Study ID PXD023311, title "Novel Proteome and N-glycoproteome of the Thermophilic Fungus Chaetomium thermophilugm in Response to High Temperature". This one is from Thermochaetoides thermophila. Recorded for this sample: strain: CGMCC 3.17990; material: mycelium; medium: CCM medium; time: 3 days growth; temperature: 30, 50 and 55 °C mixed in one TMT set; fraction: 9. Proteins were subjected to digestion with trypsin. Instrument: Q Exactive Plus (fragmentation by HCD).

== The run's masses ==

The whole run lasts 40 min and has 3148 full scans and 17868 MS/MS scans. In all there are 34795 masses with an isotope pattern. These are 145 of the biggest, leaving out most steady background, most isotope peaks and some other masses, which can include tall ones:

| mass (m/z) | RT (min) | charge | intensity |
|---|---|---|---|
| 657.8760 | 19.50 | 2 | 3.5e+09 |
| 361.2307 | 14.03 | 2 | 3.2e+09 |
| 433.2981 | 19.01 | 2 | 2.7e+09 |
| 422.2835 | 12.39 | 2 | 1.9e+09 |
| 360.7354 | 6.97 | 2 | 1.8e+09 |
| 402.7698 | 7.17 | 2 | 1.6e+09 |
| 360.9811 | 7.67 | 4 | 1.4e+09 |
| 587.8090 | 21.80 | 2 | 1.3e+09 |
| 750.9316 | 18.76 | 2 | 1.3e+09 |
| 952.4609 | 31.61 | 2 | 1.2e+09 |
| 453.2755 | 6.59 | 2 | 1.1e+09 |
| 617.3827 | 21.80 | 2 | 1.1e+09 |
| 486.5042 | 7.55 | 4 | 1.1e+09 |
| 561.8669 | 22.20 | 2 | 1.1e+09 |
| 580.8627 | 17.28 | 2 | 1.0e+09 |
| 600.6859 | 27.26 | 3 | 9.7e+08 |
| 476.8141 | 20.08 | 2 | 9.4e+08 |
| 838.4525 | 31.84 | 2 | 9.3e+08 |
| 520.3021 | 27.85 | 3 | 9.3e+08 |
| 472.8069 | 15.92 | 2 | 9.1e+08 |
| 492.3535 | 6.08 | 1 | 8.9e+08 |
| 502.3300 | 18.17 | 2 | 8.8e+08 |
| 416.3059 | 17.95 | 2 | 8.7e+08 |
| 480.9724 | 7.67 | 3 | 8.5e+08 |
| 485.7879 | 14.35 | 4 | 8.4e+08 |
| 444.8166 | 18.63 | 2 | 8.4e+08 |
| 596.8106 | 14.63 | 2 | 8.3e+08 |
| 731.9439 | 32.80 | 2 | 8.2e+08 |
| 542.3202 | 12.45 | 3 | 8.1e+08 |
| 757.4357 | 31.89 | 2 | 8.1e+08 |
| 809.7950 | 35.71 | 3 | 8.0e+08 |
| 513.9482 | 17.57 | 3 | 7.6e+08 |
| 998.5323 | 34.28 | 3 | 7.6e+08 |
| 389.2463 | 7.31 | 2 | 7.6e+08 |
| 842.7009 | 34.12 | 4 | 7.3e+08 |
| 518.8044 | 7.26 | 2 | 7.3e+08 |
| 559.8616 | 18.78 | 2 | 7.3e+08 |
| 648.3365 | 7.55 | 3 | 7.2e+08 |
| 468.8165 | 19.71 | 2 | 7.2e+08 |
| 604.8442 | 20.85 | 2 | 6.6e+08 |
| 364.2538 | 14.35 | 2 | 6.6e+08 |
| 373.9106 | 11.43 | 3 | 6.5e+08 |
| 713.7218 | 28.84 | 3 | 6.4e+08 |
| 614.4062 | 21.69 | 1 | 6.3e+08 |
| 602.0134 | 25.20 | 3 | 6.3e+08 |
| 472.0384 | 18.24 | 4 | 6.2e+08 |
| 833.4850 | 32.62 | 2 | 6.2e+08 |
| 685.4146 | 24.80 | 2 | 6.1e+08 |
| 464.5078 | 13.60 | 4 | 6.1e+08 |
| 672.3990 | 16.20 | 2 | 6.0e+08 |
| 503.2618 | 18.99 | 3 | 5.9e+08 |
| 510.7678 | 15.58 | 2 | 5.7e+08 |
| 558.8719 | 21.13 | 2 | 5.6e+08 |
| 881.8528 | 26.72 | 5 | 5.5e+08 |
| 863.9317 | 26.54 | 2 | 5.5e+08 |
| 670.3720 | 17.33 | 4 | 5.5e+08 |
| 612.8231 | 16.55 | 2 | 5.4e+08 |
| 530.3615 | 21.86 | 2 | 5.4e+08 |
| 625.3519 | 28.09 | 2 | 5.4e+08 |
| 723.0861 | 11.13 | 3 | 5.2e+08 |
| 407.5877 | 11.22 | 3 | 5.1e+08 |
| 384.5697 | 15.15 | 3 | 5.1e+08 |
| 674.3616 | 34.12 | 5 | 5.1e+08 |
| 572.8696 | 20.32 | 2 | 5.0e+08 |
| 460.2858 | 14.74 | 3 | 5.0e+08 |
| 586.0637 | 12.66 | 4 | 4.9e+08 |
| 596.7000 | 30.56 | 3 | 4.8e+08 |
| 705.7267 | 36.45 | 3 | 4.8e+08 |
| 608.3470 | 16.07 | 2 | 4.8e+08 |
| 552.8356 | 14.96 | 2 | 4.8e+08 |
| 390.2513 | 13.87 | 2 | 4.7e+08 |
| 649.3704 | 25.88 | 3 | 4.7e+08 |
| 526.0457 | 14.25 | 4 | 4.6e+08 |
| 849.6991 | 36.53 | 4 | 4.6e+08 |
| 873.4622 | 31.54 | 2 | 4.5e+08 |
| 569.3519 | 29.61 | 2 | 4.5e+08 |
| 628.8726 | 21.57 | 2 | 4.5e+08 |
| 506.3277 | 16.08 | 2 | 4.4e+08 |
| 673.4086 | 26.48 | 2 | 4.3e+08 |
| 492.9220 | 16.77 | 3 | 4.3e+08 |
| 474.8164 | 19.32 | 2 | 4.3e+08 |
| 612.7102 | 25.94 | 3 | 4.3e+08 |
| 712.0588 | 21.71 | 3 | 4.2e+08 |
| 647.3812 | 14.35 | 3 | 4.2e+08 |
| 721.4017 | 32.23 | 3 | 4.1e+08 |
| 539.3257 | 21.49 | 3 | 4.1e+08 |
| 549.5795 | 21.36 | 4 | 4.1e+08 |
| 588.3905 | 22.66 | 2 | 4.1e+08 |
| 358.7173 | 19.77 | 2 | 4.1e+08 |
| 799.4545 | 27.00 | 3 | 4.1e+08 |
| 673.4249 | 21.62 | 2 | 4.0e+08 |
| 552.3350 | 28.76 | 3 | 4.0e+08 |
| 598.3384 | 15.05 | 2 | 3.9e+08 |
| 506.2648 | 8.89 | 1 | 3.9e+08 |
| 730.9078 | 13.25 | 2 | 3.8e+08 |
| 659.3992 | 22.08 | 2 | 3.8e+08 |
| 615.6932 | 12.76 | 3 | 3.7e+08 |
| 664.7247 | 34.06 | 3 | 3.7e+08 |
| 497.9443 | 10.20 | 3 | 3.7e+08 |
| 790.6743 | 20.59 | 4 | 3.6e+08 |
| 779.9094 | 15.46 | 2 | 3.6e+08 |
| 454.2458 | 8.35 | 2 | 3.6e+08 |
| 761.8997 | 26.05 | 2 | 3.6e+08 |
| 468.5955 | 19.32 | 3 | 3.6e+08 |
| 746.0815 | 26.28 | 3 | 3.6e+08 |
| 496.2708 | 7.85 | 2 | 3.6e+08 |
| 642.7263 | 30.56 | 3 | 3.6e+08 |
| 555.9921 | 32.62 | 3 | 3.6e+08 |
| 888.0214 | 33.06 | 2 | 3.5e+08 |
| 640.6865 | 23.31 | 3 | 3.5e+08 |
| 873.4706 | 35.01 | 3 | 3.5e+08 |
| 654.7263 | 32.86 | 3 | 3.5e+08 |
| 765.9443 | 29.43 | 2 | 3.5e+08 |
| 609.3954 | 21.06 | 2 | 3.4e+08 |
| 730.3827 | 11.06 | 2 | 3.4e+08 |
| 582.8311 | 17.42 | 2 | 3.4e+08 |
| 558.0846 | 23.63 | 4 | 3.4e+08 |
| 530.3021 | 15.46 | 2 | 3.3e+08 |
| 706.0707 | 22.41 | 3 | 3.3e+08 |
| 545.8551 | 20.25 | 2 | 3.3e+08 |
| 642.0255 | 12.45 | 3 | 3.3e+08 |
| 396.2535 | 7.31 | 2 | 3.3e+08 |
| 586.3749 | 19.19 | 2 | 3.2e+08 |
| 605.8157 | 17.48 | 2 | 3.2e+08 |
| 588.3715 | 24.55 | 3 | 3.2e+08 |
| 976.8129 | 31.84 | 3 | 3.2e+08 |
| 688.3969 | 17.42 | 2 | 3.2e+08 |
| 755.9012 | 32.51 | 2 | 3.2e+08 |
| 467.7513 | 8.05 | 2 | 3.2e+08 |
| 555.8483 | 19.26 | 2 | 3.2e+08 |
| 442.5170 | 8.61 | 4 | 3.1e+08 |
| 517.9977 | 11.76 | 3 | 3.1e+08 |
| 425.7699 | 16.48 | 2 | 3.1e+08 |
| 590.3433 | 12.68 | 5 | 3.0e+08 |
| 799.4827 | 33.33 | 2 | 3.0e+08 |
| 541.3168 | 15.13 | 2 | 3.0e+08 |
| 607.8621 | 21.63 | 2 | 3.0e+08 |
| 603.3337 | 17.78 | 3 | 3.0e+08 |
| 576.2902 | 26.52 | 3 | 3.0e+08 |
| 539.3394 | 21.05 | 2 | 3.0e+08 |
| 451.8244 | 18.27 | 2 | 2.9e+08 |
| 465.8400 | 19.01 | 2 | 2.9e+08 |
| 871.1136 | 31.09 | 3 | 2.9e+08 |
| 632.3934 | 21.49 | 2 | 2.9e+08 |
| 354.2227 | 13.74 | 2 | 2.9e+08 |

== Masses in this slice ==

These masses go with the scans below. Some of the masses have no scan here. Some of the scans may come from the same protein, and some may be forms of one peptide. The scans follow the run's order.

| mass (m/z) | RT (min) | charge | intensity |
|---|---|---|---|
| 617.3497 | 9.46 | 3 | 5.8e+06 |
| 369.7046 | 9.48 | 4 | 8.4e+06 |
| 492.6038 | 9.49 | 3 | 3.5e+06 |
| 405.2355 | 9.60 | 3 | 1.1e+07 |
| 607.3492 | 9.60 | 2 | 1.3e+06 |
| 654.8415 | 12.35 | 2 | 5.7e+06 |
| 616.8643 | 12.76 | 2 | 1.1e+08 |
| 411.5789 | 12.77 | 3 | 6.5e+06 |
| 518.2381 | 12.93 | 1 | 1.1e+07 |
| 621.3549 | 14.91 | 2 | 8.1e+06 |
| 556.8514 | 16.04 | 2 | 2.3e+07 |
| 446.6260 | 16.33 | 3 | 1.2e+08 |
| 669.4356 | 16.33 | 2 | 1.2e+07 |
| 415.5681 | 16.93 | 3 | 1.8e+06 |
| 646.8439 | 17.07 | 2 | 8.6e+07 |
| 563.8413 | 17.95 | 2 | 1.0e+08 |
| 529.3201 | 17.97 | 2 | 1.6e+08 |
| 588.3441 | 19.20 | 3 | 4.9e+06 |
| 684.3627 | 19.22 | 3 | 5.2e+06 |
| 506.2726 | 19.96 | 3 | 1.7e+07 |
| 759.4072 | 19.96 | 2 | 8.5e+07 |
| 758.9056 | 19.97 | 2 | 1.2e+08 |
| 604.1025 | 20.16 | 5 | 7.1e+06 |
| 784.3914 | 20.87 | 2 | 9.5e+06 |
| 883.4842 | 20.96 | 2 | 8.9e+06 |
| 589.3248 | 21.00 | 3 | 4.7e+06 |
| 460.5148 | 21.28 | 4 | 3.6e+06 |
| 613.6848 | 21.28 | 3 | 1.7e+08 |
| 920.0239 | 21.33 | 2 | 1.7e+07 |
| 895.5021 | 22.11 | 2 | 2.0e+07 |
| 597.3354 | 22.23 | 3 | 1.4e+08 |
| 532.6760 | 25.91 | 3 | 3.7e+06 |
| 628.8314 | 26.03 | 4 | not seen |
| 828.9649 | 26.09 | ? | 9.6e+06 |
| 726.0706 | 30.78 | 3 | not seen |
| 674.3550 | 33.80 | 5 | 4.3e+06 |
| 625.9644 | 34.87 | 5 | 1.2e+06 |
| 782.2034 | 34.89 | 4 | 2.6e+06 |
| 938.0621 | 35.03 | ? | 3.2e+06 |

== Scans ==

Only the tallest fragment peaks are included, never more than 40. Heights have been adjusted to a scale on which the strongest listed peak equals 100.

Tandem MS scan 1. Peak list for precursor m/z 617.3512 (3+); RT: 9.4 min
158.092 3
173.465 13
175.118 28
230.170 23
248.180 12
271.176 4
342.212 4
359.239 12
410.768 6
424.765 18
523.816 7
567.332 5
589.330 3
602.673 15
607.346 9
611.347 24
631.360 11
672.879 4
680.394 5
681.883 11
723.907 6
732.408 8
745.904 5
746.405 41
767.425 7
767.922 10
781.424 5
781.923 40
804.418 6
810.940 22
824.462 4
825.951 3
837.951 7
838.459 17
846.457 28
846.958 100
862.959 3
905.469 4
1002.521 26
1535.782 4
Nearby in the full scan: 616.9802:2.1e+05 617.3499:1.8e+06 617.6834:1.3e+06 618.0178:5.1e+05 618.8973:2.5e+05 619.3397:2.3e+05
Annotated peaks:
- 158.09: y1-NH3
- 175.12: y1
- 230.17: tag ion
- 271.18: y2-NH3
- 342.21: y3-NH3
- 359.24: y3
- 424.77: b4²⁺
- 523.82: b6²⁺
- 567.33: b7²⁺
- 589.33: y5
- 611.35: prec-H2O³⁺
- 631.36: b8²⁺
- 672.88: b9-H2O²⁺
- 680.39: y10²⁺
- 681.88: b9²⁺
- 723.91: y11²⁺
- 746.41: b10²⁺
- 767.43: y12²⁺
- 767.92: y12²⁺ 13C
- 781.92: b11²⁺
- 804.42: y7
- 838.46: b12²⁺
- 905.47: y8
- 1002.52: y9
Putative IDs:
* [TMT6plex]-SSSK[TMT6plex]PTSQTEALR | near certain, 99%
Protein: RNA recognition motif-containing protein (CTHT_0033710, G0S5V0, Chaetomium thermophilum)

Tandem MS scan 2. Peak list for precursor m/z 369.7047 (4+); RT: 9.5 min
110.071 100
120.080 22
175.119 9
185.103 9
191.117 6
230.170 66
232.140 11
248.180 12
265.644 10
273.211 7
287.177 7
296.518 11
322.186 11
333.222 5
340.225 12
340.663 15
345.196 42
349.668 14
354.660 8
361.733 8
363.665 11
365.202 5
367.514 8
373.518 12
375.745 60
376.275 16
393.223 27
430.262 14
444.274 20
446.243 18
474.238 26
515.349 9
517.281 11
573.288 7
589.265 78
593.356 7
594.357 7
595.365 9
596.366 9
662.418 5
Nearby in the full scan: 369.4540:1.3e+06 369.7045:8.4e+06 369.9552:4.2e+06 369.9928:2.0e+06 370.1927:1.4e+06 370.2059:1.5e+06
Annotated peaks:
- 110.07: imm(H)
- 120.08: imm(F)
- 230.17: tag ion
- 296.52: y5³⁺
- 340.23: y3²⁺
- 345.20: b1
- 354.66: b4-H2O²⁺
- 363.67: b4²⁺
- 365.20: prec-H2O⁴⁺
- 367.51: b7³⁺
- 375.75: y4²⁺
- 376.28: y1
- 444.27: y5²⁺
- 446.24: a2
- 474.24: b2
- 515.35: y2-NH3
- 589.27: b3
- 662.42: y3-NH3
Putative IDs:
* [TMT6plex]-DEDHAFRK[TMT6plex] | near certain, 99%
Protein: Small ribosomal subunit protein eS1 (RPS1, G0S7T8, Chaetomium thermophilum)

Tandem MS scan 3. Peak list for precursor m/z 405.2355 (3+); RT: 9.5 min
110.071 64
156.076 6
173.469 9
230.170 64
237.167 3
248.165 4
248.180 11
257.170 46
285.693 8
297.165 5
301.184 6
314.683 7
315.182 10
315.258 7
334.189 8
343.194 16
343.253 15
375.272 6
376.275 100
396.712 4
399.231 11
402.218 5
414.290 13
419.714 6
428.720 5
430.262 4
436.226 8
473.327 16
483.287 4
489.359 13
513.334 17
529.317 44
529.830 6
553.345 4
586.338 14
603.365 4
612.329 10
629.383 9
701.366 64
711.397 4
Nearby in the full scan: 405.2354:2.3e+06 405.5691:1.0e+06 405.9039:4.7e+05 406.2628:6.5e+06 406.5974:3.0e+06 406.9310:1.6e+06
Annotated peaks:
- 110.07: imm(H)
- 230.17: tag ion
- 257.17: y2²⁺
- 314.68: y3²⁺
- 315.26: a1
- 334.19: y4-H2O²⁺
- 343.19: y4²⁺
- 343.25: b1
- 376.28: y1
- 399.23: prec-H2O³⁺
- 414.29: b2
- 419.71: b6²⁺
- 436.23: y6²⁺
- 513.33: y2
- 529.32: b3
- 586.34: b4
- 701.37: b5
Putative IDs:
* [TMT6plex]-LADGDHK[TMT6plex] | near certain, 99%
Protein: guanosine-diphosphatase (CTHT_0066010, G0SGE3, Chaetomium thermophilum)

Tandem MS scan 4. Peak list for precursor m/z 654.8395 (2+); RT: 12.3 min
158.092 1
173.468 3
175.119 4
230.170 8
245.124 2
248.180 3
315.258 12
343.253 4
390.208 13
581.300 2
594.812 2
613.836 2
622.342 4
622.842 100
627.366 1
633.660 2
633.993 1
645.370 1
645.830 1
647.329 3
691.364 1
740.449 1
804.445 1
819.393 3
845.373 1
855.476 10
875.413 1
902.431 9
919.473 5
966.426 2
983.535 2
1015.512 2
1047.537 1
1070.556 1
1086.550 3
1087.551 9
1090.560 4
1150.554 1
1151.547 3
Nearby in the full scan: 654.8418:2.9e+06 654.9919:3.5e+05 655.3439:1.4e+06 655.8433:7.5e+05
Annotated peaks:
- 158.09: y1-NH3
- 175.12: y1
- 230.17: tag ion
- 245.12: y2-NH3
- 315.26: a1
- 343.25: b1
- 390.21: y3
- 622.84: prec-CH4SO²⁺
- 627.37: b5-CH4SO
- 645.83: prec-H2O²⁺
- 691.36: b5
- 740.45: b6-CH4SO
- 804.45: b6
- 819.39: y8
- 855.48: b7-CH4SO
- 902.43: y9-CH4SO
- 919.47: b7
- 966.43: y9
- 983.54: b8-CH4SO
- 1047.54: b8
Putative IDs:
* [TMT6plex]-IM[Oxidation]GGSLDQSR | near certain, 99%
Protein: T-complex protein 1 subunit theta-like protein (CTHT_0026160, G0S6B5, Chaetomium thermophilum)

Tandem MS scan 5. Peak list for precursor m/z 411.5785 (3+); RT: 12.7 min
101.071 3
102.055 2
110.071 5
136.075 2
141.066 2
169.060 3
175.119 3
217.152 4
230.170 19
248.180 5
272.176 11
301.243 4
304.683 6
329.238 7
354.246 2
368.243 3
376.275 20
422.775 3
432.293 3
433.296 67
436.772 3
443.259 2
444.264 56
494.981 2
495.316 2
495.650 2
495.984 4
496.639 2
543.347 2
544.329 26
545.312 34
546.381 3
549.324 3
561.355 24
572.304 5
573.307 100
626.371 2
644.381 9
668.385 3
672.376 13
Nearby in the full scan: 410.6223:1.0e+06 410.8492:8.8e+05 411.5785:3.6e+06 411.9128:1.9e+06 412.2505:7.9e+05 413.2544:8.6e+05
Annotated peaks:
- 101.07: imm(Q)
- 102.06: imm(E)
- 217.15: y2²⁺
- 230.17: tag ion
- 301.24: a1
- 329.24: b1
- 376.28: y1
- 433.30: y2
- 444.26: b2
- 543.35: y3-H2O
- 544.33: y3-NH3
- 545.31: a3
- 561.36: y3
- 573.31: b3
- 644.38: a4
- 672.38: b4
Putative IDs:
* [TMT6plex]-VDEVQGK[TMT6plex] | near certain, 98%
Protein: Small ribosomal subunit protein eS1 (RPS1, G0S7T8, Chaetomium thermophilum)

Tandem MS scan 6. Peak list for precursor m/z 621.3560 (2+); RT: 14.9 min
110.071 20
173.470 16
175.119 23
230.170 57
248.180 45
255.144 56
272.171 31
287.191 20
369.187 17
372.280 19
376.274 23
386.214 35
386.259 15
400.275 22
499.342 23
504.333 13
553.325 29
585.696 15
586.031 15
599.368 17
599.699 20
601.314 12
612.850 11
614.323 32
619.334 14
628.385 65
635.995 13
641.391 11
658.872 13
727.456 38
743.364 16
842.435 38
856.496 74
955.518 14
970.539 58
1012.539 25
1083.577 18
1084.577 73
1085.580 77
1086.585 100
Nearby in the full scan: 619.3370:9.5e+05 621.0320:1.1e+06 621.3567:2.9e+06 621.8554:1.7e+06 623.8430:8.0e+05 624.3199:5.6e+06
Annotated peaks:
- 175.12: y1
- 230.17: tag ion
- 255.14: y2-NH3
- 272.17: y2
- 287.19: b1
- 369.19: y3-NH3
- 372.28: a2
- 386.21: y3
- 400.28: b2
- 499.34: b3
- 614.32: y5
- 628.39: b4
- 727.46: b5
- 743.36: y6
- 842.44: y7
- 856.50: b6
- 955.52: y8
- 970.54: b7
Putative IDs:
* [TMT6plex]-GIVEVENPR | near certain, 99%
Protein: Septin-type G domain-containing protein (CTHT_0011000, G0S0R8, Chaetomium thermophilum)

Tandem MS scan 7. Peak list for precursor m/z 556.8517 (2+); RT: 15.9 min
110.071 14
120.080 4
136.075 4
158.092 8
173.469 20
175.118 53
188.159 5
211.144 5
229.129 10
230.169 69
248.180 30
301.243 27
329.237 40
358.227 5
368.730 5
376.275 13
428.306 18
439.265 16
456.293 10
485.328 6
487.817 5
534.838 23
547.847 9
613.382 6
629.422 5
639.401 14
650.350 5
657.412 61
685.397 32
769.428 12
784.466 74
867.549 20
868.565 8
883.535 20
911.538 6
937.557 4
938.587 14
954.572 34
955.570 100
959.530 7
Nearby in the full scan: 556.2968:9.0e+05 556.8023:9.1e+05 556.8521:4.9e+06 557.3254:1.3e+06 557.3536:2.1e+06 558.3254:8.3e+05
Annotated peaks:
- 158.09: y1-NH3
- 175.12: y1
- 211.14: internal PL
- 229.13: y2-NH3
- 230.17: tag ion
- 301.24: a1
- 329.24: b1
- 428.31: b2
- 439.27: y4-NH3
- 456.29: y4
- 485.33: b3
- 547.85: prec-H2O²⁺
- 629.42: a5
- 639.40: b5-H2O
- 657.41: b5
- 685.40: y7
- 784.47: y8
- 867.55: b7
- 938.59: b8
Putative IDs:
* [TMT6plex]-VVGATPLAR | near certain, 99%
Protein: T-complex protein 1 subunit theta-like protein (CTHT_0026160, G0S6B5, Chaetomium thermophilum)

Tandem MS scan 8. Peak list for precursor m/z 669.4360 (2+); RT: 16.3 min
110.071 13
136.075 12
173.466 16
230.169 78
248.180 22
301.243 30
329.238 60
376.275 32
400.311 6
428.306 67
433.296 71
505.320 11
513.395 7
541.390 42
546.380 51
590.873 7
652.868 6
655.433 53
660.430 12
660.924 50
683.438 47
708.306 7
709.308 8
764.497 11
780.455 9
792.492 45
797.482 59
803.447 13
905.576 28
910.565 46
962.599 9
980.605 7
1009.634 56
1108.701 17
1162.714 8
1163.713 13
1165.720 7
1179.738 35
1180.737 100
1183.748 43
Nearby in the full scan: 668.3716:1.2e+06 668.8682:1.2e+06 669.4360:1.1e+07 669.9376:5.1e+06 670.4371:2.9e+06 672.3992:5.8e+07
Annotated peaks:
- 110.07: imm(H)
- 230.17: tag ion
- 301.24: a1
- 329.24: b1
- 376.28: y1
- 400.31: a2
- 428.31: b2
- 433.30: y2
- 505.32: y7²⁺
- 513.40: a3
- 541.39: b3
- 546.38: y3
- 655.43: b4
- 660.43: prec-H2O²⁺
- 660.92: prec-NH3²⁺
- 683.44: y4
- 764.50: a5
- 780.46: y5-NH3
- 792.49: b5
- 797.48: y5
- 905.58: b6
- 910.57: y6
- 962.60: b7
- 1009.63: y7
Putative IDs:
* [TMT6plex]-VVINHLGK[TMT6plex] | near certain, 99%
Protein: T-complex protein 1 subunit theta-like protein (CTHT_0026160, G0S6B5, Chaetomium thermophilum)

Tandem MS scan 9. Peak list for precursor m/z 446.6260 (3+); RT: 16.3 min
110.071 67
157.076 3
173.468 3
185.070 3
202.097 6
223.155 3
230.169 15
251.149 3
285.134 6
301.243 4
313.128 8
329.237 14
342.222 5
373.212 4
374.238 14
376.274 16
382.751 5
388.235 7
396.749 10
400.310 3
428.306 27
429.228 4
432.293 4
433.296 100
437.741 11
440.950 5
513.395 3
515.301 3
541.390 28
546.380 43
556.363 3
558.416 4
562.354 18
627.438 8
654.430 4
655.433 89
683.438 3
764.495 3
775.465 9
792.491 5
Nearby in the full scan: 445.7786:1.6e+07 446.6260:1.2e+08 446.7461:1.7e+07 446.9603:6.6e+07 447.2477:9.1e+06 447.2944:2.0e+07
The same neutral mass as scan 8, at another charge and at about the same time. Shared peaks include scan 8's b2, b3, b4, b5, y1, y2, y3 and y4.
Annotated peaks:
- 110.07: imm(H)
- 223.16: internal HL-CO
- 230.17: tag ion
- 251.15: internal HL
- 301.24: a1
- 329.24: b1
- 342.22: y4²⁺
- 376.27: y1
- 388.24: b5-NH3²⁺
- 396.75: b5²⁺
- 400.31: a2
- 428.31: b2
- 433.30: y2
- 440.95: prec-NH3³⁺
- 513.40: a3
- 541.39: b3
- 546.38: y3
- 627.44: a4
- 655.43: b4
- 683.44: y4
- 764.50: a5
- 775.47: b5-NH3
- 792.49: b5
Putative IDs:
* [TMT6plex]-VVINHLGK[TMT6plex] | near certain, 99%
Protein: T-complex protein 1 subunit theta-like protein (CTHT_0026160, G0S6B5, Chaetomium thermophilum)

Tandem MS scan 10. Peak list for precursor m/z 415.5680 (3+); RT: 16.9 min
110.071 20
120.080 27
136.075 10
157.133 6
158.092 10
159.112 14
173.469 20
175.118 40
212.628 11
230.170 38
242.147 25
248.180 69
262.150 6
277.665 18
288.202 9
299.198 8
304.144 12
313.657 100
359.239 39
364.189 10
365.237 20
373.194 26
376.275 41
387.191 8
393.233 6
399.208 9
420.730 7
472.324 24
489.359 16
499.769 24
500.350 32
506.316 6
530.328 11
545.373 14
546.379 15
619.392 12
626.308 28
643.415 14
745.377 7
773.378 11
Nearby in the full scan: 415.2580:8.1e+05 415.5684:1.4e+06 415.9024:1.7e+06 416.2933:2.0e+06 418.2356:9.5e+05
Annotated peaks:
- 110.07: imm(H)
- 120.08: imm(F)
- 158.09: y1-NH3
- 175.12: y1
- 212.63: b1²⁺
- 230.17: tag ion
- 288.20: y2
- 313.66: b3²⁺
- 359.24: y3
- 387.19: b4²⁺
- 472.32: y4
- 619.39: y5
- 626.31: b3
- 745.38: a4
- 773.38: b4
Putative IDs:
* [TMT6plex]-H[Carbamidomethyl]SDFLAIR | very likely, 85%
Protein: Septin-type G domain-containing protein (CTHT_0011000, G0S0R8, Chaetomium thermophilum)

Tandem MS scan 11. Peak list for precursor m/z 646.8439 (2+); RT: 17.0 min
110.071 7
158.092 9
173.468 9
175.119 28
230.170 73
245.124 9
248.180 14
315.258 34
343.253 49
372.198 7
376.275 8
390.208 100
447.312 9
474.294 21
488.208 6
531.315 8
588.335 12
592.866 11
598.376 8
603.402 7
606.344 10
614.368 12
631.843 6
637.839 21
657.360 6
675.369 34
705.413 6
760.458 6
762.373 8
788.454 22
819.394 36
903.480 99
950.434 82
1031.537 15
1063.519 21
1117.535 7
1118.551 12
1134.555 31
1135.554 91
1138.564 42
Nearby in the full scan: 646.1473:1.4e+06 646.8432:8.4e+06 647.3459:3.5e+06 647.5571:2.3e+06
Against scan 4, this peptide measures about 15.99 Da lighter. Recurring here: that scan's b1, y1, y3 and y8. Shifted by that mass: that scan's b5 to 675.37, b6 to 788.45, b7 to 903.48, b8 to 1031.54, y9 to 950.43.
Annotated peaks:
- 158.09: y1-NH3
- 175.12: y1
- 230.17: tag ion
- 245.12: y2-NH3
- 315.26: a1
- 343.25: b1
- 372.20: y3-H2O
- 390.21: y3
- 474.29: b2
- 488.21: y4-NH3
- 531.32: b3
- 588.34: b4
- 637.84: prec-H2O²⁺
- 657.36: b5-H2O
- 675.37: b5
- 760.46: a6
- 762.37: y7
- 788.45: b6
- 819.39: y8
- 903.48: b7
- 950.43: y9
- 1031.54: b8
Putative IDs:
* [TMT6plex]-IMGGSLDQSR | near certain, 99%
Protein: T-complex protein 1 subunit theta-like protein (CTHT_0026160, G0S6B5, Chaetomium thermophilum)

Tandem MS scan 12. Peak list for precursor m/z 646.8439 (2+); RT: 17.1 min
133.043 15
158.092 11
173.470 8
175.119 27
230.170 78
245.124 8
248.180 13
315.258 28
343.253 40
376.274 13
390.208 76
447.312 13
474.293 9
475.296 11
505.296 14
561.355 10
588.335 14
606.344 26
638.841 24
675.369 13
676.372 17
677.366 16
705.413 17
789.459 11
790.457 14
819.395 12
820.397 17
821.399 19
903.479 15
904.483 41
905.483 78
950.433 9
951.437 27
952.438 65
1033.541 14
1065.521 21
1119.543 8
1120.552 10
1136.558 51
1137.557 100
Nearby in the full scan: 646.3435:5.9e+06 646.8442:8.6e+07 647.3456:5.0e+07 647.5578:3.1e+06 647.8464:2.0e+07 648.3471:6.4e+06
Same precursor as scan 11 and at about the same time. Shared peaks include that scan's b2, b4, b5, b7, y1, y3, y8 and y9.
Annotated peaks:
- 158.09: y1-NH3
- 175.12: y1
- 230.17: tag ion
- 245.12: y2-NH3
- 315.26: a1
- 343.25: b1
- 390.21: y3
- 474.29: b2
- 588.34: b4
- 675.37: b5
- 819.40: y8
- 903.48: b7
- 950.43: y9
Putative IDs:
* [TMT6plex]-IMGGSLDQSR | near certain, 99%
Protein: T-complex protein 1 subunit theta-like protein (CTHT_0026160, G0S6B5, Chaetomium thermophilum)

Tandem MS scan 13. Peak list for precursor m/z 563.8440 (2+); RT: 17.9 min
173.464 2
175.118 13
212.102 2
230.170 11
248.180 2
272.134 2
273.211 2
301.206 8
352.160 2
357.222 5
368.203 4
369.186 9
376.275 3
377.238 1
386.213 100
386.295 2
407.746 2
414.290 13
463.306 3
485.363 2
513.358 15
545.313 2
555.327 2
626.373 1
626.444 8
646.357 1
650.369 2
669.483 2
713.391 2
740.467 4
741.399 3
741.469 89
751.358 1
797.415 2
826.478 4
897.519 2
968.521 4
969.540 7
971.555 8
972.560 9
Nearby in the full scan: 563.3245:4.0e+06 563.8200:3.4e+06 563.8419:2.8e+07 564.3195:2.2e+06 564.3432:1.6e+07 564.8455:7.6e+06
Annotated peaks:
- 175.12: y1
- 212.10: internal PN
- 230.17: tag ion
- 272.13: y2-NH3
- 273.21: a1
- 301.21: b1
- 368.20: y3-H2O
- 369.19: y3-NH3
- 386.21: y3
- 386.30: a2
- 414.29: b2
- 485.36: a3
- 513.36: b3
- 555.33: prec-NH3²⁺
- 626.44: b4
- 713.39: y6
- 741.47: b5
- 826.48: y7
Putative IDs:
* [TMT6plex]-ALVIDPNR | near certain, 99%
Protein: NADH-ubiquinone oxidoreductase-like protein (CTHT_0063510, G0SEF0, Chaetomium thermophilum)

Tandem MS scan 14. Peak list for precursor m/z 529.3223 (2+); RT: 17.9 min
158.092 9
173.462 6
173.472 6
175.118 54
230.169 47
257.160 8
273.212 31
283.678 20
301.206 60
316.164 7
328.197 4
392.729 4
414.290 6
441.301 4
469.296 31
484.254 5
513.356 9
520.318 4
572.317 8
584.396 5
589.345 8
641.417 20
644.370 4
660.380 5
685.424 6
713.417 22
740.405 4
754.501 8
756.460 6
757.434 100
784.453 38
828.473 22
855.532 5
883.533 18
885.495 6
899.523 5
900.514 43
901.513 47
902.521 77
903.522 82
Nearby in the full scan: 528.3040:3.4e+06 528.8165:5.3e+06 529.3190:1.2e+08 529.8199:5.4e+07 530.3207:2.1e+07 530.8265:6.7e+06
Annotated peaks:
- 158.09: y1-NH3
- 175.12: y1
- 230.17: tag ion
- 257.16: y2-NH3
- 273.21: a1
- 301.21: b1
- 316.16: internal APF
- 328.20: y3-NH3
- 441.30: a3
- 469.30: b3
- 484.25: internal PAPFA
- 520.32: prec-H2O²⁺
- 572.32: y5-NH3
- 589.35: y5
- 660.38: y6
- 685.42: a5
- 713.42: b5
- 740.41: y7-NH3
- 756.46: a6
- 757.43: y7
- 784.45: b6
Putative IDs:
* [TMT6plex]-APAPFAVR | near certain, 99%
Protein: Small ribosomal subunit protein eS1 (RPS1, G0S7T8, Chaetomium thermophilum)
Apparently also in the isolation window: [TMT6plex]-AIVQLER (2+), giving b2 414.29, b3 513.36, b4 641.42, y5 644.37, b5 754.50

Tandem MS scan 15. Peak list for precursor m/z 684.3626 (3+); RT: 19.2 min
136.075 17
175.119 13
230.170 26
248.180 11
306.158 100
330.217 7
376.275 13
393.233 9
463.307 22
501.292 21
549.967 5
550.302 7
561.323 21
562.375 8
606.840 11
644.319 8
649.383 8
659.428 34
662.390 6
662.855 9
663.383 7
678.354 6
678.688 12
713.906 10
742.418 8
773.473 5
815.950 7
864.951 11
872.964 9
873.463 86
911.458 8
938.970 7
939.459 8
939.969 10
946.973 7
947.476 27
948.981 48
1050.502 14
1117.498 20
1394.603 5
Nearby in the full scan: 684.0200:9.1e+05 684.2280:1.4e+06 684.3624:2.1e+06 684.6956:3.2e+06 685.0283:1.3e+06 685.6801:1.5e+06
Annotated peaks:
- 175.12: y1
- 230.17: tag ion
- 306.16: y2
- 501.29: b5²⁺
- 606.84: b7²⁺
- 644.32: b4
- 663.38: b8²⁺
- 678.35: prec-H2O³⁺
- 678.69: prec-NH3³⁺
- 713.91: b9²⁺
- 742.42: b10²⁺
- 815.95: b11²⁺
- 864.95: b12-NH3²⁺
- 873.46: b12²⁺
- 1050.50: y9
Putative IDs:
* [TMT6plex]-NNGEK[TMT6plex]PNITGFDMR | near certain, 99%
Protein: Uncharacterized protein (CTHT_0025810, G0S681, Chaetomium thermophilum)
Apparently also in the isolation window: [TMT6plex]-YPAPDDDGGYNPVSK[TMT6plex] (3+), giving y1 376.28, y2 463.31, b3 561.32, y3 562.38, y4 659.43, y5 773.47, b9 1117.50, b11 1394.60

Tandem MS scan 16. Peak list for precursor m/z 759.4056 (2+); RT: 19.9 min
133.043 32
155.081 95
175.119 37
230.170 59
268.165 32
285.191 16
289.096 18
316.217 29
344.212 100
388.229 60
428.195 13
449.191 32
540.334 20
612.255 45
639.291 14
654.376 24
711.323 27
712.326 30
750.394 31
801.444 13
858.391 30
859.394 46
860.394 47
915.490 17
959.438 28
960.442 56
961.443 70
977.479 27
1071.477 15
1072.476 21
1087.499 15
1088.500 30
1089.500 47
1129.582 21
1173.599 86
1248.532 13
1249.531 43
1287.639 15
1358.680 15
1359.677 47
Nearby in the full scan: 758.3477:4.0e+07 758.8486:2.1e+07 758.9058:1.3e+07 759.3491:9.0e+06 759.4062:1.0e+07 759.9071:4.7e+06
Annotated peaks:
- 175.12: y1
- 230.17: tag ion
- 316.22: a1
- 344.21: b1
- 388.23: y3
- 540.33: b3
- 654.38: b4
- 750.39: prec-NH3²⁺
- 801.44: b5
- 915.49: b6
- 977.48: y8
- 1129.58: b8
- 1173.60: y10
Putative IDs:
* [TMT6plex]-NPVNFNVDNVR at M+1 | near certain, 99%
Protein: T-complex protein 1 subunit theta-like protein (CTHT_0026160, G0S6B5, Chaetomium thermophilum)

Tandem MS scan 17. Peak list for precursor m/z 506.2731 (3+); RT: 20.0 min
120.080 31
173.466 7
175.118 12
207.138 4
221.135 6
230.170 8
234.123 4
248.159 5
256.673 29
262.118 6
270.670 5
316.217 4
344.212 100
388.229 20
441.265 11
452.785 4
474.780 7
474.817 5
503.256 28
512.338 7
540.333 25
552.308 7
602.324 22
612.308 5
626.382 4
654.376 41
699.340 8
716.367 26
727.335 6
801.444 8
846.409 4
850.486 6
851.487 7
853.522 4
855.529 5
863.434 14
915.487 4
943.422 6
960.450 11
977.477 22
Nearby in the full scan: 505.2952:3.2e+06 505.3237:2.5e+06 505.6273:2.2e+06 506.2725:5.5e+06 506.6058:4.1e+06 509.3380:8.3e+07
Annotated peaks:
- 120.08: imm(F)
- 175.12: y1
- 230.17: tag ion
- 234.12: internal NF-CO
- 262.12: internal NF
- 316.22: a1
- 344.21: b1
- 388.23: y3
- 441.27: b2
- 503.26: y4
- 512.34: a3
- 540.33: b3
- 602.32: y5
- 626.38: a4
- 654.38: b4
- 699.34: y6-NH3
- 716.37: y6
- 801.44: b5
- 846.41: y7-NH3
- 863.43: y7
- 915.49: b6
- 960.45: y8-NH3
- 977.48: y8
Putative IDs:
* [TMT6plex]-NPVNFNVDNVR | near certain, 99%
Protein: T-complex protein 1 subunit theta-like protein (CTHT_0026160, G0S6B5, Chaetomium thermophilum)

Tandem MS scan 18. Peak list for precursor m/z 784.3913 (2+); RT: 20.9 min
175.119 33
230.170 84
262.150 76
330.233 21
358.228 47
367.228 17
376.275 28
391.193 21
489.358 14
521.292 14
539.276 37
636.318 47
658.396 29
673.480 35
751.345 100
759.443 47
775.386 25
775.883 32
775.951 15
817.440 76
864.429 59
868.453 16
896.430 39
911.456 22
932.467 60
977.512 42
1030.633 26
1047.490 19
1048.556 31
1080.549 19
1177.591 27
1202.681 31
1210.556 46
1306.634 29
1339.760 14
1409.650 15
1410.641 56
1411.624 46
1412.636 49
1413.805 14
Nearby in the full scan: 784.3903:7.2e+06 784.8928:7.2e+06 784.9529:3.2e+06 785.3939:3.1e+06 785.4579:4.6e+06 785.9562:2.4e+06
Annotated peaks:
- 175.12: y1
- 230.17: tag ion
- 262.15: y2
- 330.23: a1
- 358.23: b1
- 391.19: y3
- 521.29: b2
- 636.32: b3
- 751.35: b4
- 775.39: prec-H2O²⁺
- 775.88: prec-NH3²⁺
- 817.44: y7
- 864.43: b5
- 932.47: y8
- 977.51: b6
- 1047.49: y9
- 1048.56: b7
- 1177.59: b8
- 1210.56: y10
- 1306.63: b9
Putative IDs:
* [TMT6plex]-QYDDILAEESR | near certain, 99%
Protein: Septin-type G domain-containing protein (CTHT_0011000, G0S0R8, Chaetomium thermophilum)
Apparently also in the isolation window: [TMT6plex]-HGDIEDALLK[TMT6plex] (2+), giving y1 376.28, y2 489.36, b3 539.28, y4 673.48, b6 896.43, y7 1030.63, b8 1080.55, y9 1202.68

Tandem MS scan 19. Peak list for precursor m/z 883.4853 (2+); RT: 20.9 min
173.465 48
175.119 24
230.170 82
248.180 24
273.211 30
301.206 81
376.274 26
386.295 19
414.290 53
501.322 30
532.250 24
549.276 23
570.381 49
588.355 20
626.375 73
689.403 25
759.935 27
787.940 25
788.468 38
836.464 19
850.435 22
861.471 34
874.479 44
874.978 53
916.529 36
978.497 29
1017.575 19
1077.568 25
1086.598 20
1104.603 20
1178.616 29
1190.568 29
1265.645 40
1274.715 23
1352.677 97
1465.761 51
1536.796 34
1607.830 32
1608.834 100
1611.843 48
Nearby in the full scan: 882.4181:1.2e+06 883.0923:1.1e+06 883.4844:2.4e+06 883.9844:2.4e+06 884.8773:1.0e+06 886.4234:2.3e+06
Annotated peaks:
- 175.12: y1
- 230.17: tag ion
- 273.21: a1
- 301.21: b1
- 386.30: a2
- 414.29: b2
- 501.32: b3
- 532.25: y5-NH3
- 549.28: y5
- 588.36: b4
- 689.40: b5
- 788.47: b6
- 850.44: y8
- 874.48: prec-H2O²⁺
- 874.98: prec-NH3²⁺
- 916.53: b7
- 978.50: y9
- 1017.58: b8
- 1077.57: y10
- 1086.60: b9-H2O
- 1104.60: b9
- 1178.62: y11
- 1265.65: y12
- 1274.72: b11
- 1352.68: y13
- 1465.76: y14
Putative IDs:
* [TMT6plex]-AISSTVQTSLGPYGR | near certain, 99%
Protein: T-complex protein 1 subunit theta-like protein (CTHT_0026160, G0S6B5, Chaetomium thermophilum)

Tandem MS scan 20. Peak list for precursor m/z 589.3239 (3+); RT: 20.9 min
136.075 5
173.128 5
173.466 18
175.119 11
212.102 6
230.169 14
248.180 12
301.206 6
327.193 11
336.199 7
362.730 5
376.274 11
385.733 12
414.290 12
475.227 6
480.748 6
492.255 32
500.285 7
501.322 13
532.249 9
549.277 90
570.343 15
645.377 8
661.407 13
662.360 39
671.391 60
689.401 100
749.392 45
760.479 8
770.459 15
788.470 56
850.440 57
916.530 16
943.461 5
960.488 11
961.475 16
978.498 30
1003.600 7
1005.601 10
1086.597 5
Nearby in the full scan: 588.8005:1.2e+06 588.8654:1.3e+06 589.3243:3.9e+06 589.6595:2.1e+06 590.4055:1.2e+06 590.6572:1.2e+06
The same neutral mass as scan 19, in a different charge state and at about the same time. The peaks in common include that scan's b3, b5, b6, b7, y1, y5, y8 and y9.
Annotated peaks:
- 136.08: imm(Y)
- 175.12: y1
- 230.17: tag ion
- 301.21: b1
- 414.29: b2
- 475.23: y4-NH3
- 480.75: y9-H2O²⁺
- 492.26: y4
- 501.32: b3
- 532.25: y5-NH3
- 549.28: y5
- 570.34: b4-H2O
- 661.41: a5
- 662.36: y6
- 671.39: b5-H2O
- 689.40: b5
- 749.39: y7
- 760.48: a6
- 770.46: b6-H2O
- 788.47: b6
- 850.44: y8
- 916.53: b7
- 960.49: y9-H2O
- 961.48: y9-NH3
- 978.50: y9
- 1086.60: b9-H2O
Putative IDs:
* [TMT6plex]-AISSTVQTSLGPYGR | near certain, 99%
Protein: T-complex protein 1 subunit theta-like protein (CTHT_0026160, G0S6B5, Chaetomium thermophilum)

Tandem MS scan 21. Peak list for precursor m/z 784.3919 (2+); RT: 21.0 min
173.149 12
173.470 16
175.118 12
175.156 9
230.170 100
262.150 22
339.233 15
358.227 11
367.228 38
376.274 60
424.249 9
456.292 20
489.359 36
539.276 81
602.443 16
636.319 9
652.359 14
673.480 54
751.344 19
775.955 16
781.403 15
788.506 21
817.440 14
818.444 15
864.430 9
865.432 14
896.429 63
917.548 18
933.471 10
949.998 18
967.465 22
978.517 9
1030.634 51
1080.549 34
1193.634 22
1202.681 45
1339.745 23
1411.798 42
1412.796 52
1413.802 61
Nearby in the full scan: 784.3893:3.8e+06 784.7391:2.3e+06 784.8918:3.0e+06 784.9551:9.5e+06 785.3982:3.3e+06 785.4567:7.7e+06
Same precursor as scan 18 and at about the same time. Shared peaks include that scan's b1, b3, b4, b5, y1, y2 and y7.
Annotated peaks:
- 175.12: y1
- 230.17: tag ion
- 262.15: y2
- 358.23: b1
- 636.32: b3
- 751.34: b4
- 817.44: y7
- 864.43: b5
Putative IDs:
* [TMT6plex]-QYDDILAEESR | very likely, 90%
Protein: Septin-type G domain-containing protein (CTHT_0011000, G0S0R8, Chaetomium thermophilum)
Apparently also in the isolation window: [TMT6plex]-HGDIEDALLK[TMT6plex] (2+), giving y1 376.27, b2 424.25, y2 489.36, b3 539.28, y3 602.44, b4 652.36, y4 673.48, b5 781.40, y5 788.51, b6 896.43, y6 917.55, b7 967.47, y7 1030.63, b8 1080.55, b9 1193.63, y9 1202.68

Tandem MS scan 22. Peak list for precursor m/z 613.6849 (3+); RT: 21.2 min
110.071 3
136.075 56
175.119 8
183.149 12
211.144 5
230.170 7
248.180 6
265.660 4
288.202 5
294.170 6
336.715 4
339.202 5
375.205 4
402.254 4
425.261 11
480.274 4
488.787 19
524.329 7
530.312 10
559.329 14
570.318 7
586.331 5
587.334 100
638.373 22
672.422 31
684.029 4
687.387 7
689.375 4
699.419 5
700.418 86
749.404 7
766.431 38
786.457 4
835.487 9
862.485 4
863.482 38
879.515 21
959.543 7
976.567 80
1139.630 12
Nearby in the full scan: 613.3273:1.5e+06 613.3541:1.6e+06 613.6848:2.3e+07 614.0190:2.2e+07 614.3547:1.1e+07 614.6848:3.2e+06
Annotated peaks:
- 110.07: imm(H)
- 136.08: imm(Y)
- 175.12: y1
- 183.15: internal PL-CO
- 211.14: internal PL
- 230.17: tag ion
- 288.20: y2
- 339.20: internal PLQ
- 375.21: y6-NH3²⁺
- 402.25: b2
- 425.26: y3
- 480.27: y8-NH3²⁺
- 488.79: y8²⁺
- 524.33: y4
- 530.31: b3
- 570.32: y9²⁺
- 587.33: b4
- 638.37: y5
- 672.42: a5
- 689.38: internal PLQNVH
- 700.42: b5
- 749.40: y6-NH3
- 766.43: y6
- 835.49: a6
- 862.49: y7-NH3
- 863.48: b6
- 879.52: y7
- 959.54: y8-NH3
- 976.57: y8
- 1139.63: y9
Putative IDs:
* [TMT6plex]-ATQGIYPLQNVHIR | near certain, 99%
Protein: Small ribosomal subunit protein eS1 (RPS1, G0S7T8, Chaetomium thermophilum)

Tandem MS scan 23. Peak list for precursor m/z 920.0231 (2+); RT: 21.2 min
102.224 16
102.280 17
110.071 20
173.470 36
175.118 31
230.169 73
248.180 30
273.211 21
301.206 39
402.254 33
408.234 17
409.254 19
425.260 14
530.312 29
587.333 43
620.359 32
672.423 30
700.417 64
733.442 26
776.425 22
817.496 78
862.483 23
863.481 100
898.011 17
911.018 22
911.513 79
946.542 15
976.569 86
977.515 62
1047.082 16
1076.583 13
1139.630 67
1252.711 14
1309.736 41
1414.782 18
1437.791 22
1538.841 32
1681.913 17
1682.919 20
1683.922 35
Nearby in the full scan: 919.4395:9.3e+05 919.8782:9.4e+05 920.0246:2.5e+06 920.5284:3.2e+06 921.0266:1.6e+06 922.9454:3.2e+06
The same neutral mass as scan 22, at another charge and at about the same time. Shared peaks include that scan's b3, b4, b5, b6, y1, y3, y8 and y9.
Annotated peaks:
- 110.07: imm(H)
- 175.12: y1
- 230.17: tag ion
- 273.21: a1
- 301.21: b1
- 402.25: b2
- 408.23: y3-NH3
- 425.26: y3
- 530.31: b3
- 587.33: b4
- 672.42: a5
- 700.42: b5
- 776.43: b12²⁺
- 862.48: y7-NH3
- 863.48: b6
- 911.02: prec-H2O²⁺
- 911.51: prec-NH3²⁺
- 976.57: y8
- 1139.63: y9
- 1252.71: y10
- 1309.74: y11
- 1414.78: b11
- 1437.79: y12
- 1538.84: y13
Putative IDs:
* [TMT6plex]-ATQGIYPLQNVHIR | near certain, 99%
Protein: Small ribosomal subunit protein eS1 (RPS1, G0S7T8, Chaetomium thermophilum)

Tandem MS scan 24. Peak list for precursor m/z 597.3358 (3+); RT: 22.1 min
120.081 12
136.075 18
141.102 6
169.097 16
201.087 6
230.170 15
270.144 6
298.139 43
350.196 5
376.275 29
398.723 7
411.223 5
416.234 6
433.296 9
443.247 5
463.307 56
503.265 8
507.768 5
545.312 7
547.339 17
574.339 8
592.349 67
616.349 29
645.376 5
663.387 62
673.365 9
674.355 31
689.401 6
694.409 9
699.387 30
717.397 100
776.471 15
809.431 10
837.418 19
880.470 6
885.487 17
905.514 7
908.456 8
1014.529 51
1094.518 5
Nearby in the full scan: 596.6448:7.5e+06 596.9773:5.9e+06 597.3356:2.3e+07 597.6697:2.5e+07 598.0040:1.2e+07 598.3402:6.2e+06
Annotated peaks:
- 141.10: internal PA-CO
- 169.10: internal PA
- 201.09: internal AE
- 230.17: tag ion
- 270.14: internal TPA
- 298.14: internal PAE
- 376.28: y1
- 411.22: internal PAEL
- 416.23: b2
- 463.31: y2
- 503.27: b3
- 574.34: y3-H2O
- 592.35: y3
- 616.35: b4
- 645.38: y4-H2O
- 663.39: y4
- 689.40: a5
- 699.39: b5-H2O
- 717.40: b5
- 776.47: y5
- 885.49: b7
- 905.51: y6
- 1014.53: b8
Putative IDs:
* [TMT6plex]-ADSLTPAELAESK[TMT6plex] | near certain, 99%
Protein: Septin-type G domain-containing protein (CTHT_0011000, G0S0R8, Chaetomium thermophilum)

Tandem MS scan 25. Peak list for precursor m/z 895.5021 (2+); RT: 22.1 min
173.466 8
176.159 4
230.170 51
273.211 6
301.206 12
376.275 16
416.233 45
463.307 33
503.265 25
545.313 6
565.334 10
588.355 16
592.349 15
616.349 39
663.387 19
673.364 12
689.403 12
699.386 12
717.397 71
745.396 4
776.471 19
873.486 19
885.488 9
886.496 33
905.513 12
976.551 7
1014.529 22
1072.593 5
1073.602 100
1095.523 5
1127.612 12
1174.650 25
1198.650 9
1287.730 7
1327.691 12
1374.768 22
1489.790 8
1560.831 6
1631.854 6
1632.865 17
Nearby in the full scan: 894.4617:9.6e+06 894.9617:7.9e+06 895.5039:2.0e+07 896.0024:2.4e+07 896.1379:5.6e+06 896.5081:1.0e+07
The same neutral mass as scan 24, in a different charge state and at about the same time. Shared peaks include that scan's b7, b8, y1, y2, y3, y4, y5 and y6.
Annotated peaks:
- 230.17: tag ion
- 273.21: a1
- 301.21: b1
- 376.28: y1
- 416.23: b2
- 463.31: y2
- 503.27: b3
- 588.36: a4
- 592.35: y3
- 616.35: b4
- 663.39: y4
- 689.40: a5
- 699.39: b5-H2O
- 717.40: b5
- 745.40: y12²⁺
- 776.47: y5
- 885.49: b7
- 886.50: prec-H2O²⁺
- 905.51: y6
- 976.55: y7
- 1014.53: b8
- 1073.60: y8
- 1127.61: b9
- 1174.65: y9
- 1198.65: b10
- 1287.73: y10
- 1327.69: b11
- 1374.77: y11
- 1489.79: y12
Putative IDs:
* [TMT6plex]-ADSLTPAELAESK[TMT6plex] | near certain, 99%
Protein: Septin-type G domain-containing protein (CTHT_0011000, G0S0R8, Chaetomium thermophilum)

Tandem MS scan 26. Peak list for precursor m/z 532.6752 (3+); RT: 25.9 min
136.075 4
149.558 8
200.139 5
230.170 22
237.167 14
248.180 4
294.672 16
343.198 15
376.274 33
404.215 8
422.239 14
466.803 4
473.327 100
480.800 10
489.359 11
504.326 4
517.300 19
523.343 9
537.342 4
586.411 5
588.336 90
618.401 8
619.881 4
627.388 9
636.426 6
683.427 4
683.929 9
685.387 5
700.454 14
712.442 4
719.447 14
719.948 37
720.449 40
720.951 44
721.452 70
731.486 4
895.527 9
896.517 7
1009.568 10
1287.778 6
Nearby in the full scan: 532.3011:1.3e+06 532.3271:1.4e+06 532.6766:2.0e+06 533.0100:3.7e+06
Annotated peaks:
- 230.17: tag ion
- 376.27: y1
- 480.80: b4²⁺
- 523.34: y2
- 537.34: b5²⁺
- 627.39: y6²⁺
- 636.43: y3
- 896.52: y5
Putative IDs:
* [TMT6plex]-IK[TMT6plex]MELFK[TMT6plex] | very likely, 90%
Protein: Peptidyl-prolyl cis-trans isomerase (CTHT_0058210, G0SCS0, Chaetomium thermophilum)

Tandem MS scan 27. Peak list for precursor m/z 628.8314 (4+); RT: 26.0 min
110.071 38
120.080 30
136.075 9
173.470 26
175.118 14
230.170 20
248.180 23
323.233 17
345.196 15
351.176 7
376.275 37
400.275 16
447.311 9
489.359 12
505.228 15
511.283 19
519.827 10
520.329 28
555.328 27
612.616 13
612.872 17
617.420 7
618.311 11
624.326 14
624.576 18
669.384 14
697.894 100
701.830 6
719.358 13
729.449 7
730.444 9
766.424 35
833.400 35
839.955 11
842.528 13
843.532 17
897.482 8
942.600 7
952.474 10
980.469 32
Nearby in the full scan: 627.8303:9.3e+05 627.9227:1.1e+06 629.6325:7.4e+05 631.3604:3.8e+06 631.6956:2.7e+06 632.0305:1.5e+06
Annotated peaks:
- 110.07: imm(H)
- 120.08: imm(F)
- 175.12: y1
- 230.17: tag ion
- 323.23: y3²⁺
- 345.20: b1
- 505.23: b2
- 511.28: y11³⁺
- 555.33: y7²⁺
- 618.31: b3
- 624.33: prec-NH3⁴⁺
- 624.58: prec-NH3⁴⁺ 13C
- 669.38: y9²⁺
- 697.89: y10²⁺
- 701.83: b10²⁺
- 719.36: b4
- 766.42: y11²⁺
- 833.40: b5
- 839.96: y12²⁺
- 952.47: a6
- 980.47: b6
Putative IDs:
* [TMT6plex]-N[Deamidated]C[Carbamidomethyl]LTNFHGLDFTTDK[TMT6plex]LR at M+1 | likely, 65%
Protein: Small ribosomal subunit protein eS1 (RPS1, G0S7T8, Chaetomium thermophilum), if the peptide is right

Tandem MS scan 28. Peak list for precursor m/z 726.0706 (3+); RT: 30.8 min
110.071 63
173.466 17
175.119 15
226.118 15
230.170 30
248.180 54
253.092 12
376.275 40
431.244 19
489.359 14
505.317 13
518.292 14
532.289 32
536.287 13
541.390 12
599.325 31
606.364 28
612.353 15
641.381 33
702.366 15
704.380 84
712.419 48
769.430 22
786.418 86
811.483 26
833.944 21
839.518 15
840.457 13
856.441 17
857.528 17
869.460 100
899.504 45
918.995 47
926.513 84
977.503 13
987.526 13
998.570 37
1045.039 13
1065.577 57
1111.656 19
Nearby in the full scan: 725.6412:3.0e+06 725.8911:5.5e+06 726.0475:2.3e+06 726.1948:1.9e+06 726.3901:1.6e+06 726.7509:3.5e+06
Annotated peaks:
- 110.07: imm(H)
- 175.12: y1
- 230.17: tag ion
- 541.39: b3
- 702.37: y5
- 839.52: b7-H2O
- 856.44: y7-CH4SO
- 857.53: b7
Putative IDs:
* [TMT6plex]-VIVAGSTVGELAM[Oxidation]HYLNR at M+1 | toss-up, 40%
Protein: T-complex protein 1 subunit theta-like protein (CTHT_0026160, G0S6B5, Chaetomium thermophilum), if the peptide is right

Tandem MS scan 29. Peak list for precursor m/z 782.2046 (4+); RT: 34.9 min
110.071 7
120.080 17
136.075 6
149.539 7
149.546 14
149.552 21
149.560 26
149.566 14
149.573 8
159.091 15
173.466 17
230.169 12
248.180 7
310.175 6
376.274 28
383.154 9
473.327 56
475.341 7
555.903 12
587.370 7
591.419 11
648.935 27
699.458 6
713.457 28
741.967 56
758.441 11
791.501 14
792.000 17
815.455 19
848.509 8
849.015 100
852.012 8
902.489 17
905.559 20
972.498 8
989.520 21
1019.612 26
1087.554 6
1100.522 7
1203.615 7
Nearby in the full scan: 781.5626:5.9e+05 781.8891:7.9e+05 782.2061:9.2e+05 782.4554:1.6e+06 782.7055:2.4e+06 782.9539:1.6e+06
Annotated peaks:
- 230.17: tag ion
- 376.27: y1
- 473.33: y2
- 555.90: b6²⁺
- 587.37: y3
- 591.42: b7²⁺
- 648.94: b8²⁺
- 713.46: b9²⁺
- 741.97: b10²⁺
- 758.44: y5
- 791.50: b11²⁺
- 792.00: b11²⁺ 13C
- 815.46: y6
- 849.02: b12²⁺
- 902.49: y7
- 905.56: b13²⁺
- 972.50: y8-NH3
- 989.52: y8
- 1019.61: b15²⁺
- 1203.62: y10
Putative IDs:
* [TMT6plex]-K[TMT6plex]LALLLADEGVDLLDVSSGGNNPK[TMT6plex] | near certain, 99%
Protein: NADH:flavin oxidoreductase/NADH oxidase N-terminal domain-containing protein (CTHT_0052870, G0SDS9, Chaetomium thermophilum)

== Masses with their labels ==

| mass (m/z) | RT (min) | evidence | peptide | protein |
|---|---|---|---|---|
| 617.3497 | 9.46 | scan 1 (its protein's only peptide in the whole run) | [TMT6plex]-SSSK[TMT6plex]PTSQTEALR | RNA recognition motif-containing protein (G0S5V0) (rests on one peptide) |
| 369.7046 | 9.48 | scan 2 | [TMT6plex]-DEDHAFRK[TMT6plex] | RPS1 |
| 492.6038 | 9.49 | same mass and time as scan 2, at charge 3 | [TMT6plex]-DEDHAFRK[TMT6plex] | RPS1 |
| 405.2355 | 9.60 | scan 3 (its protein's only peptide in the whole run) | [TMT6plex]-LADGDHK[TMT6plex] | guanosine-diphosphatase (G0SGE3) (rests on one peptide) |
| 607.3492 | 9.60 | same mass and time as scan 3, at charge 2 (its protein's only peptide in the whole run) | [TMT6plex]-LADGDHK[TMT6plex] | guanosine-diphosphatase (G0SGE3) (rests on one peptide) |
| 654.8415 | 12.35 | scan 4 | [TMT6plex]-IM[Oxidation]GGSLDQSR | T-complex protein 1 subunit theta-like protein (G0S6B5) |
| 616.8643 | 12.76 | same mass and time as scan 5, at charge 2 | [TMT6plex]-VDEVQGK[TMT6plex] | RPS1 |
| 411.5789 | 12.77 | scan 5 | [TMT6plex]-VDEVQGK[TMT6plex] | RPS1 |
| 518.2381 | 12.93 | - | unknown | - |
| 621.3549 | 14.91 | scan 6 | [TMT6plex]-GIVEVENPR | Septin-type G domain-containing protein (G0S0R8) |
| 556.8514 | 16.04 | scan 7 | [TMT6plex]-VVGATPLAR | T-complex protein 1 subunit theta-like protein (G0S6B5) |
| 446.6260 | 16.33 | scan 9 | [TMT6plex]-VVINHLGK[TMT6plex] | T-complex protein 1 subunit theta-like protein (G0S6B5) |
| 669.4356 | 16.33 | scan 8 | [TMT6plex]-VVINHLGK[TMT6plex] | T-complex protein 1 subunit theta-like protein (G0S6B5) |
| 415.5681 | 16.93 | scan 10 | [TMT6plex]-H[Carbamidomethyl]SDFLAIR | Septin-type G domain-containing protein (G0S0R8) |
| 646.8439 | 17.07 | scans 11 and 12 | [TMT6plex]-IMGGSLDQSR | T-complex protein 1 subunit theta-like protein (G0S6B5) |
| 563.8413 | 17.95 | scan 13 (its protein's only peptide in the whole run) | [TMT6plex]-ALVIDPNR | NADH-ubiquinone oxidoreductase-like protein (G0SEF0) (rests on one peptide) |
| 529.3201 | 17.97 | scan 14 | [TMT6plex]-APAPFAVR | RPS1 |
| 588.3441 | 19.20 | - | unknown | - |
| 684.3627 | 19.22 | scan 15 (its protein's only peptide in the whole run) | [TMT6plex]-NNGEK[TMT6plex]PNITGFDMR | Uncharacterized protein (G0S681) (rests on one peptide) |
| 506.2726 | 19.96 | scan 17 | [TMT6plex]-NPVNFNVDNVR | T-complex protein 1 subunit theta-like protein (G0S6B5) |
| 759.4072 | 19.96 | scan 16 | [TMT6plex]-NPVNFNVDNVR at M+1 | T-complex protein 1 subunit theta-like protein (G0S6B5) |
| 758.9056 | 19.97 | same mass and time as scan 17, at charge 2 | [TMT6plex]-NPVNFNVDNVR | T-complex protein 1 subunit theta-like protein (G0S6B5) |
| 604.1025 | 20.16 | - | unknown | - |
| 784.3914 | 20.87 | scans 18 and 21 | [TMT6plex]-QYDDILAEESR | Septin-type G domain-containing protein (G0S0R8) |
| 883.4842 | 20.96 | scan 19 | [TMT6plex]-AISSTVQTSLGPYGR | T-complex protein 1 subunit theta-like protein (G0S6B5) |
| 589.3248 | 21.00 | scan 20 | [TMT6plex]-AISSTVQTSLGPYGR | T-complex protein 1 subunit theta-like protein (G0S6B5) |
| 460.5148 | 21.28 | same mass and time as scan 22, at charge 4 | [TMT6plex]-ATQGIYPLQNVHIR | RPS1 |
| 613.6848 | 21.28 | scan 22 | [TMT6plex]-ATQGIYPLQNVHIR | RPS1 |
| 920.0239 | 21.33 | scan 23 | [TMT6plex]-ATQGIYPLQNVHIR | RPS1 |
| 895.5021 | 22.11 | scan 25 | [TMT6plex]-ADSLTPAELAESK[TMT6plex] | Septin-type G domain-containing protein (G0S0R8) |
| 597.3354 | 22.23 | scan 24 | [TMT6plex]-ADSLTPAELAESK[TMT6plex] | Septin-type G domain-containing protein (G0S0R8) |
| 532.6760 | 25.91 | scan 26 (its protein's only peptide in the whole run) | [TMT6plex]-IK[TMT6plex]MELFK[TMT6plex] | Peptidyl-prolyl cis-trans isomerase (G0SCS0) (rests on one peptide) |
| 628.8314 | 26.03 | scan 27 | [TMT6plex]-N[Deamidated]C[Carbamidomethyl]LTNFHGLDFTTDK[TMT6plex]LR at M+1 (uncertain) | RPS1, if the peptide is right |
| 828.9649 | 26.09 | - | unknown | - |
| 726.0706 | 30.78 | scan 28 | [TMT6plex]-VIVAGSTVGELAM[Oxidation]HYLNR at M+1 (only a guess) | T-complex protein 1 subunit theta-like protein (G0S6B5), if the peptide is right |
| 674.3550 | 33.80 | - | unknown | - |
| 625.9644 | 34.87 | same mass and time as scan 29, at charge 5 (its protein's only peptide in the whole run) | [TMT6plex]-K[TMT6plex]LALLLADEGVDLLDVSSGGNNPK[TMT6plex] | NADH:flavin oxidoreductase/NADH oxidase N-terminal domain-containing protein (G0SDS9) (rests on one peptide) |
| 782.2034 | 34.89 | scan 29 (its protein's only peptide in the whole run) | [TMT6plex]-K[TMT6plex]LALLLADEGVDLLDVSSGGNNPK[TMT6plex] | NADH:flavin oxidoreductase/NADH oxidase N-terminal domain-containing protein (G0SDS9) (rests on one peptide) |
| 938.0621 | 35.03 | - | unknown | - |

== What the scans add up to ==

- Scans 2, 5, 14, 22 and 23: 4 peptides of Small ribosomal subunit protein eS1 (RPS1, G0S7T8, Chaetomium thermophilum). These scans cover residues 34-41, 76-83, 88-94 and 200-213 of its 255 residues. Scan 27 may belong here too.
- Scans 4, 7, 8, 9, 11, 12, 16, 17, 19 and 20: 5 peptides of T-complex protein 1 subunit theta-like protein (CTHT_0026160, G0S6B5, Chaetomium thermophilum). These scans cover residues 37-51, 54-61, 193-203, 207-216 and 327-335 of its 547 residues. Scan 28 may belong here too.
- Scans 6, 10, 18, 21, 24 and 25: 4 peptides of Septin-type G domain-containing protein (CTHT_0011000, G0S0R8, Chaetomium thermophilum). These scans cover residues 110-120, 170-182 and 247-263 of its 397 residues.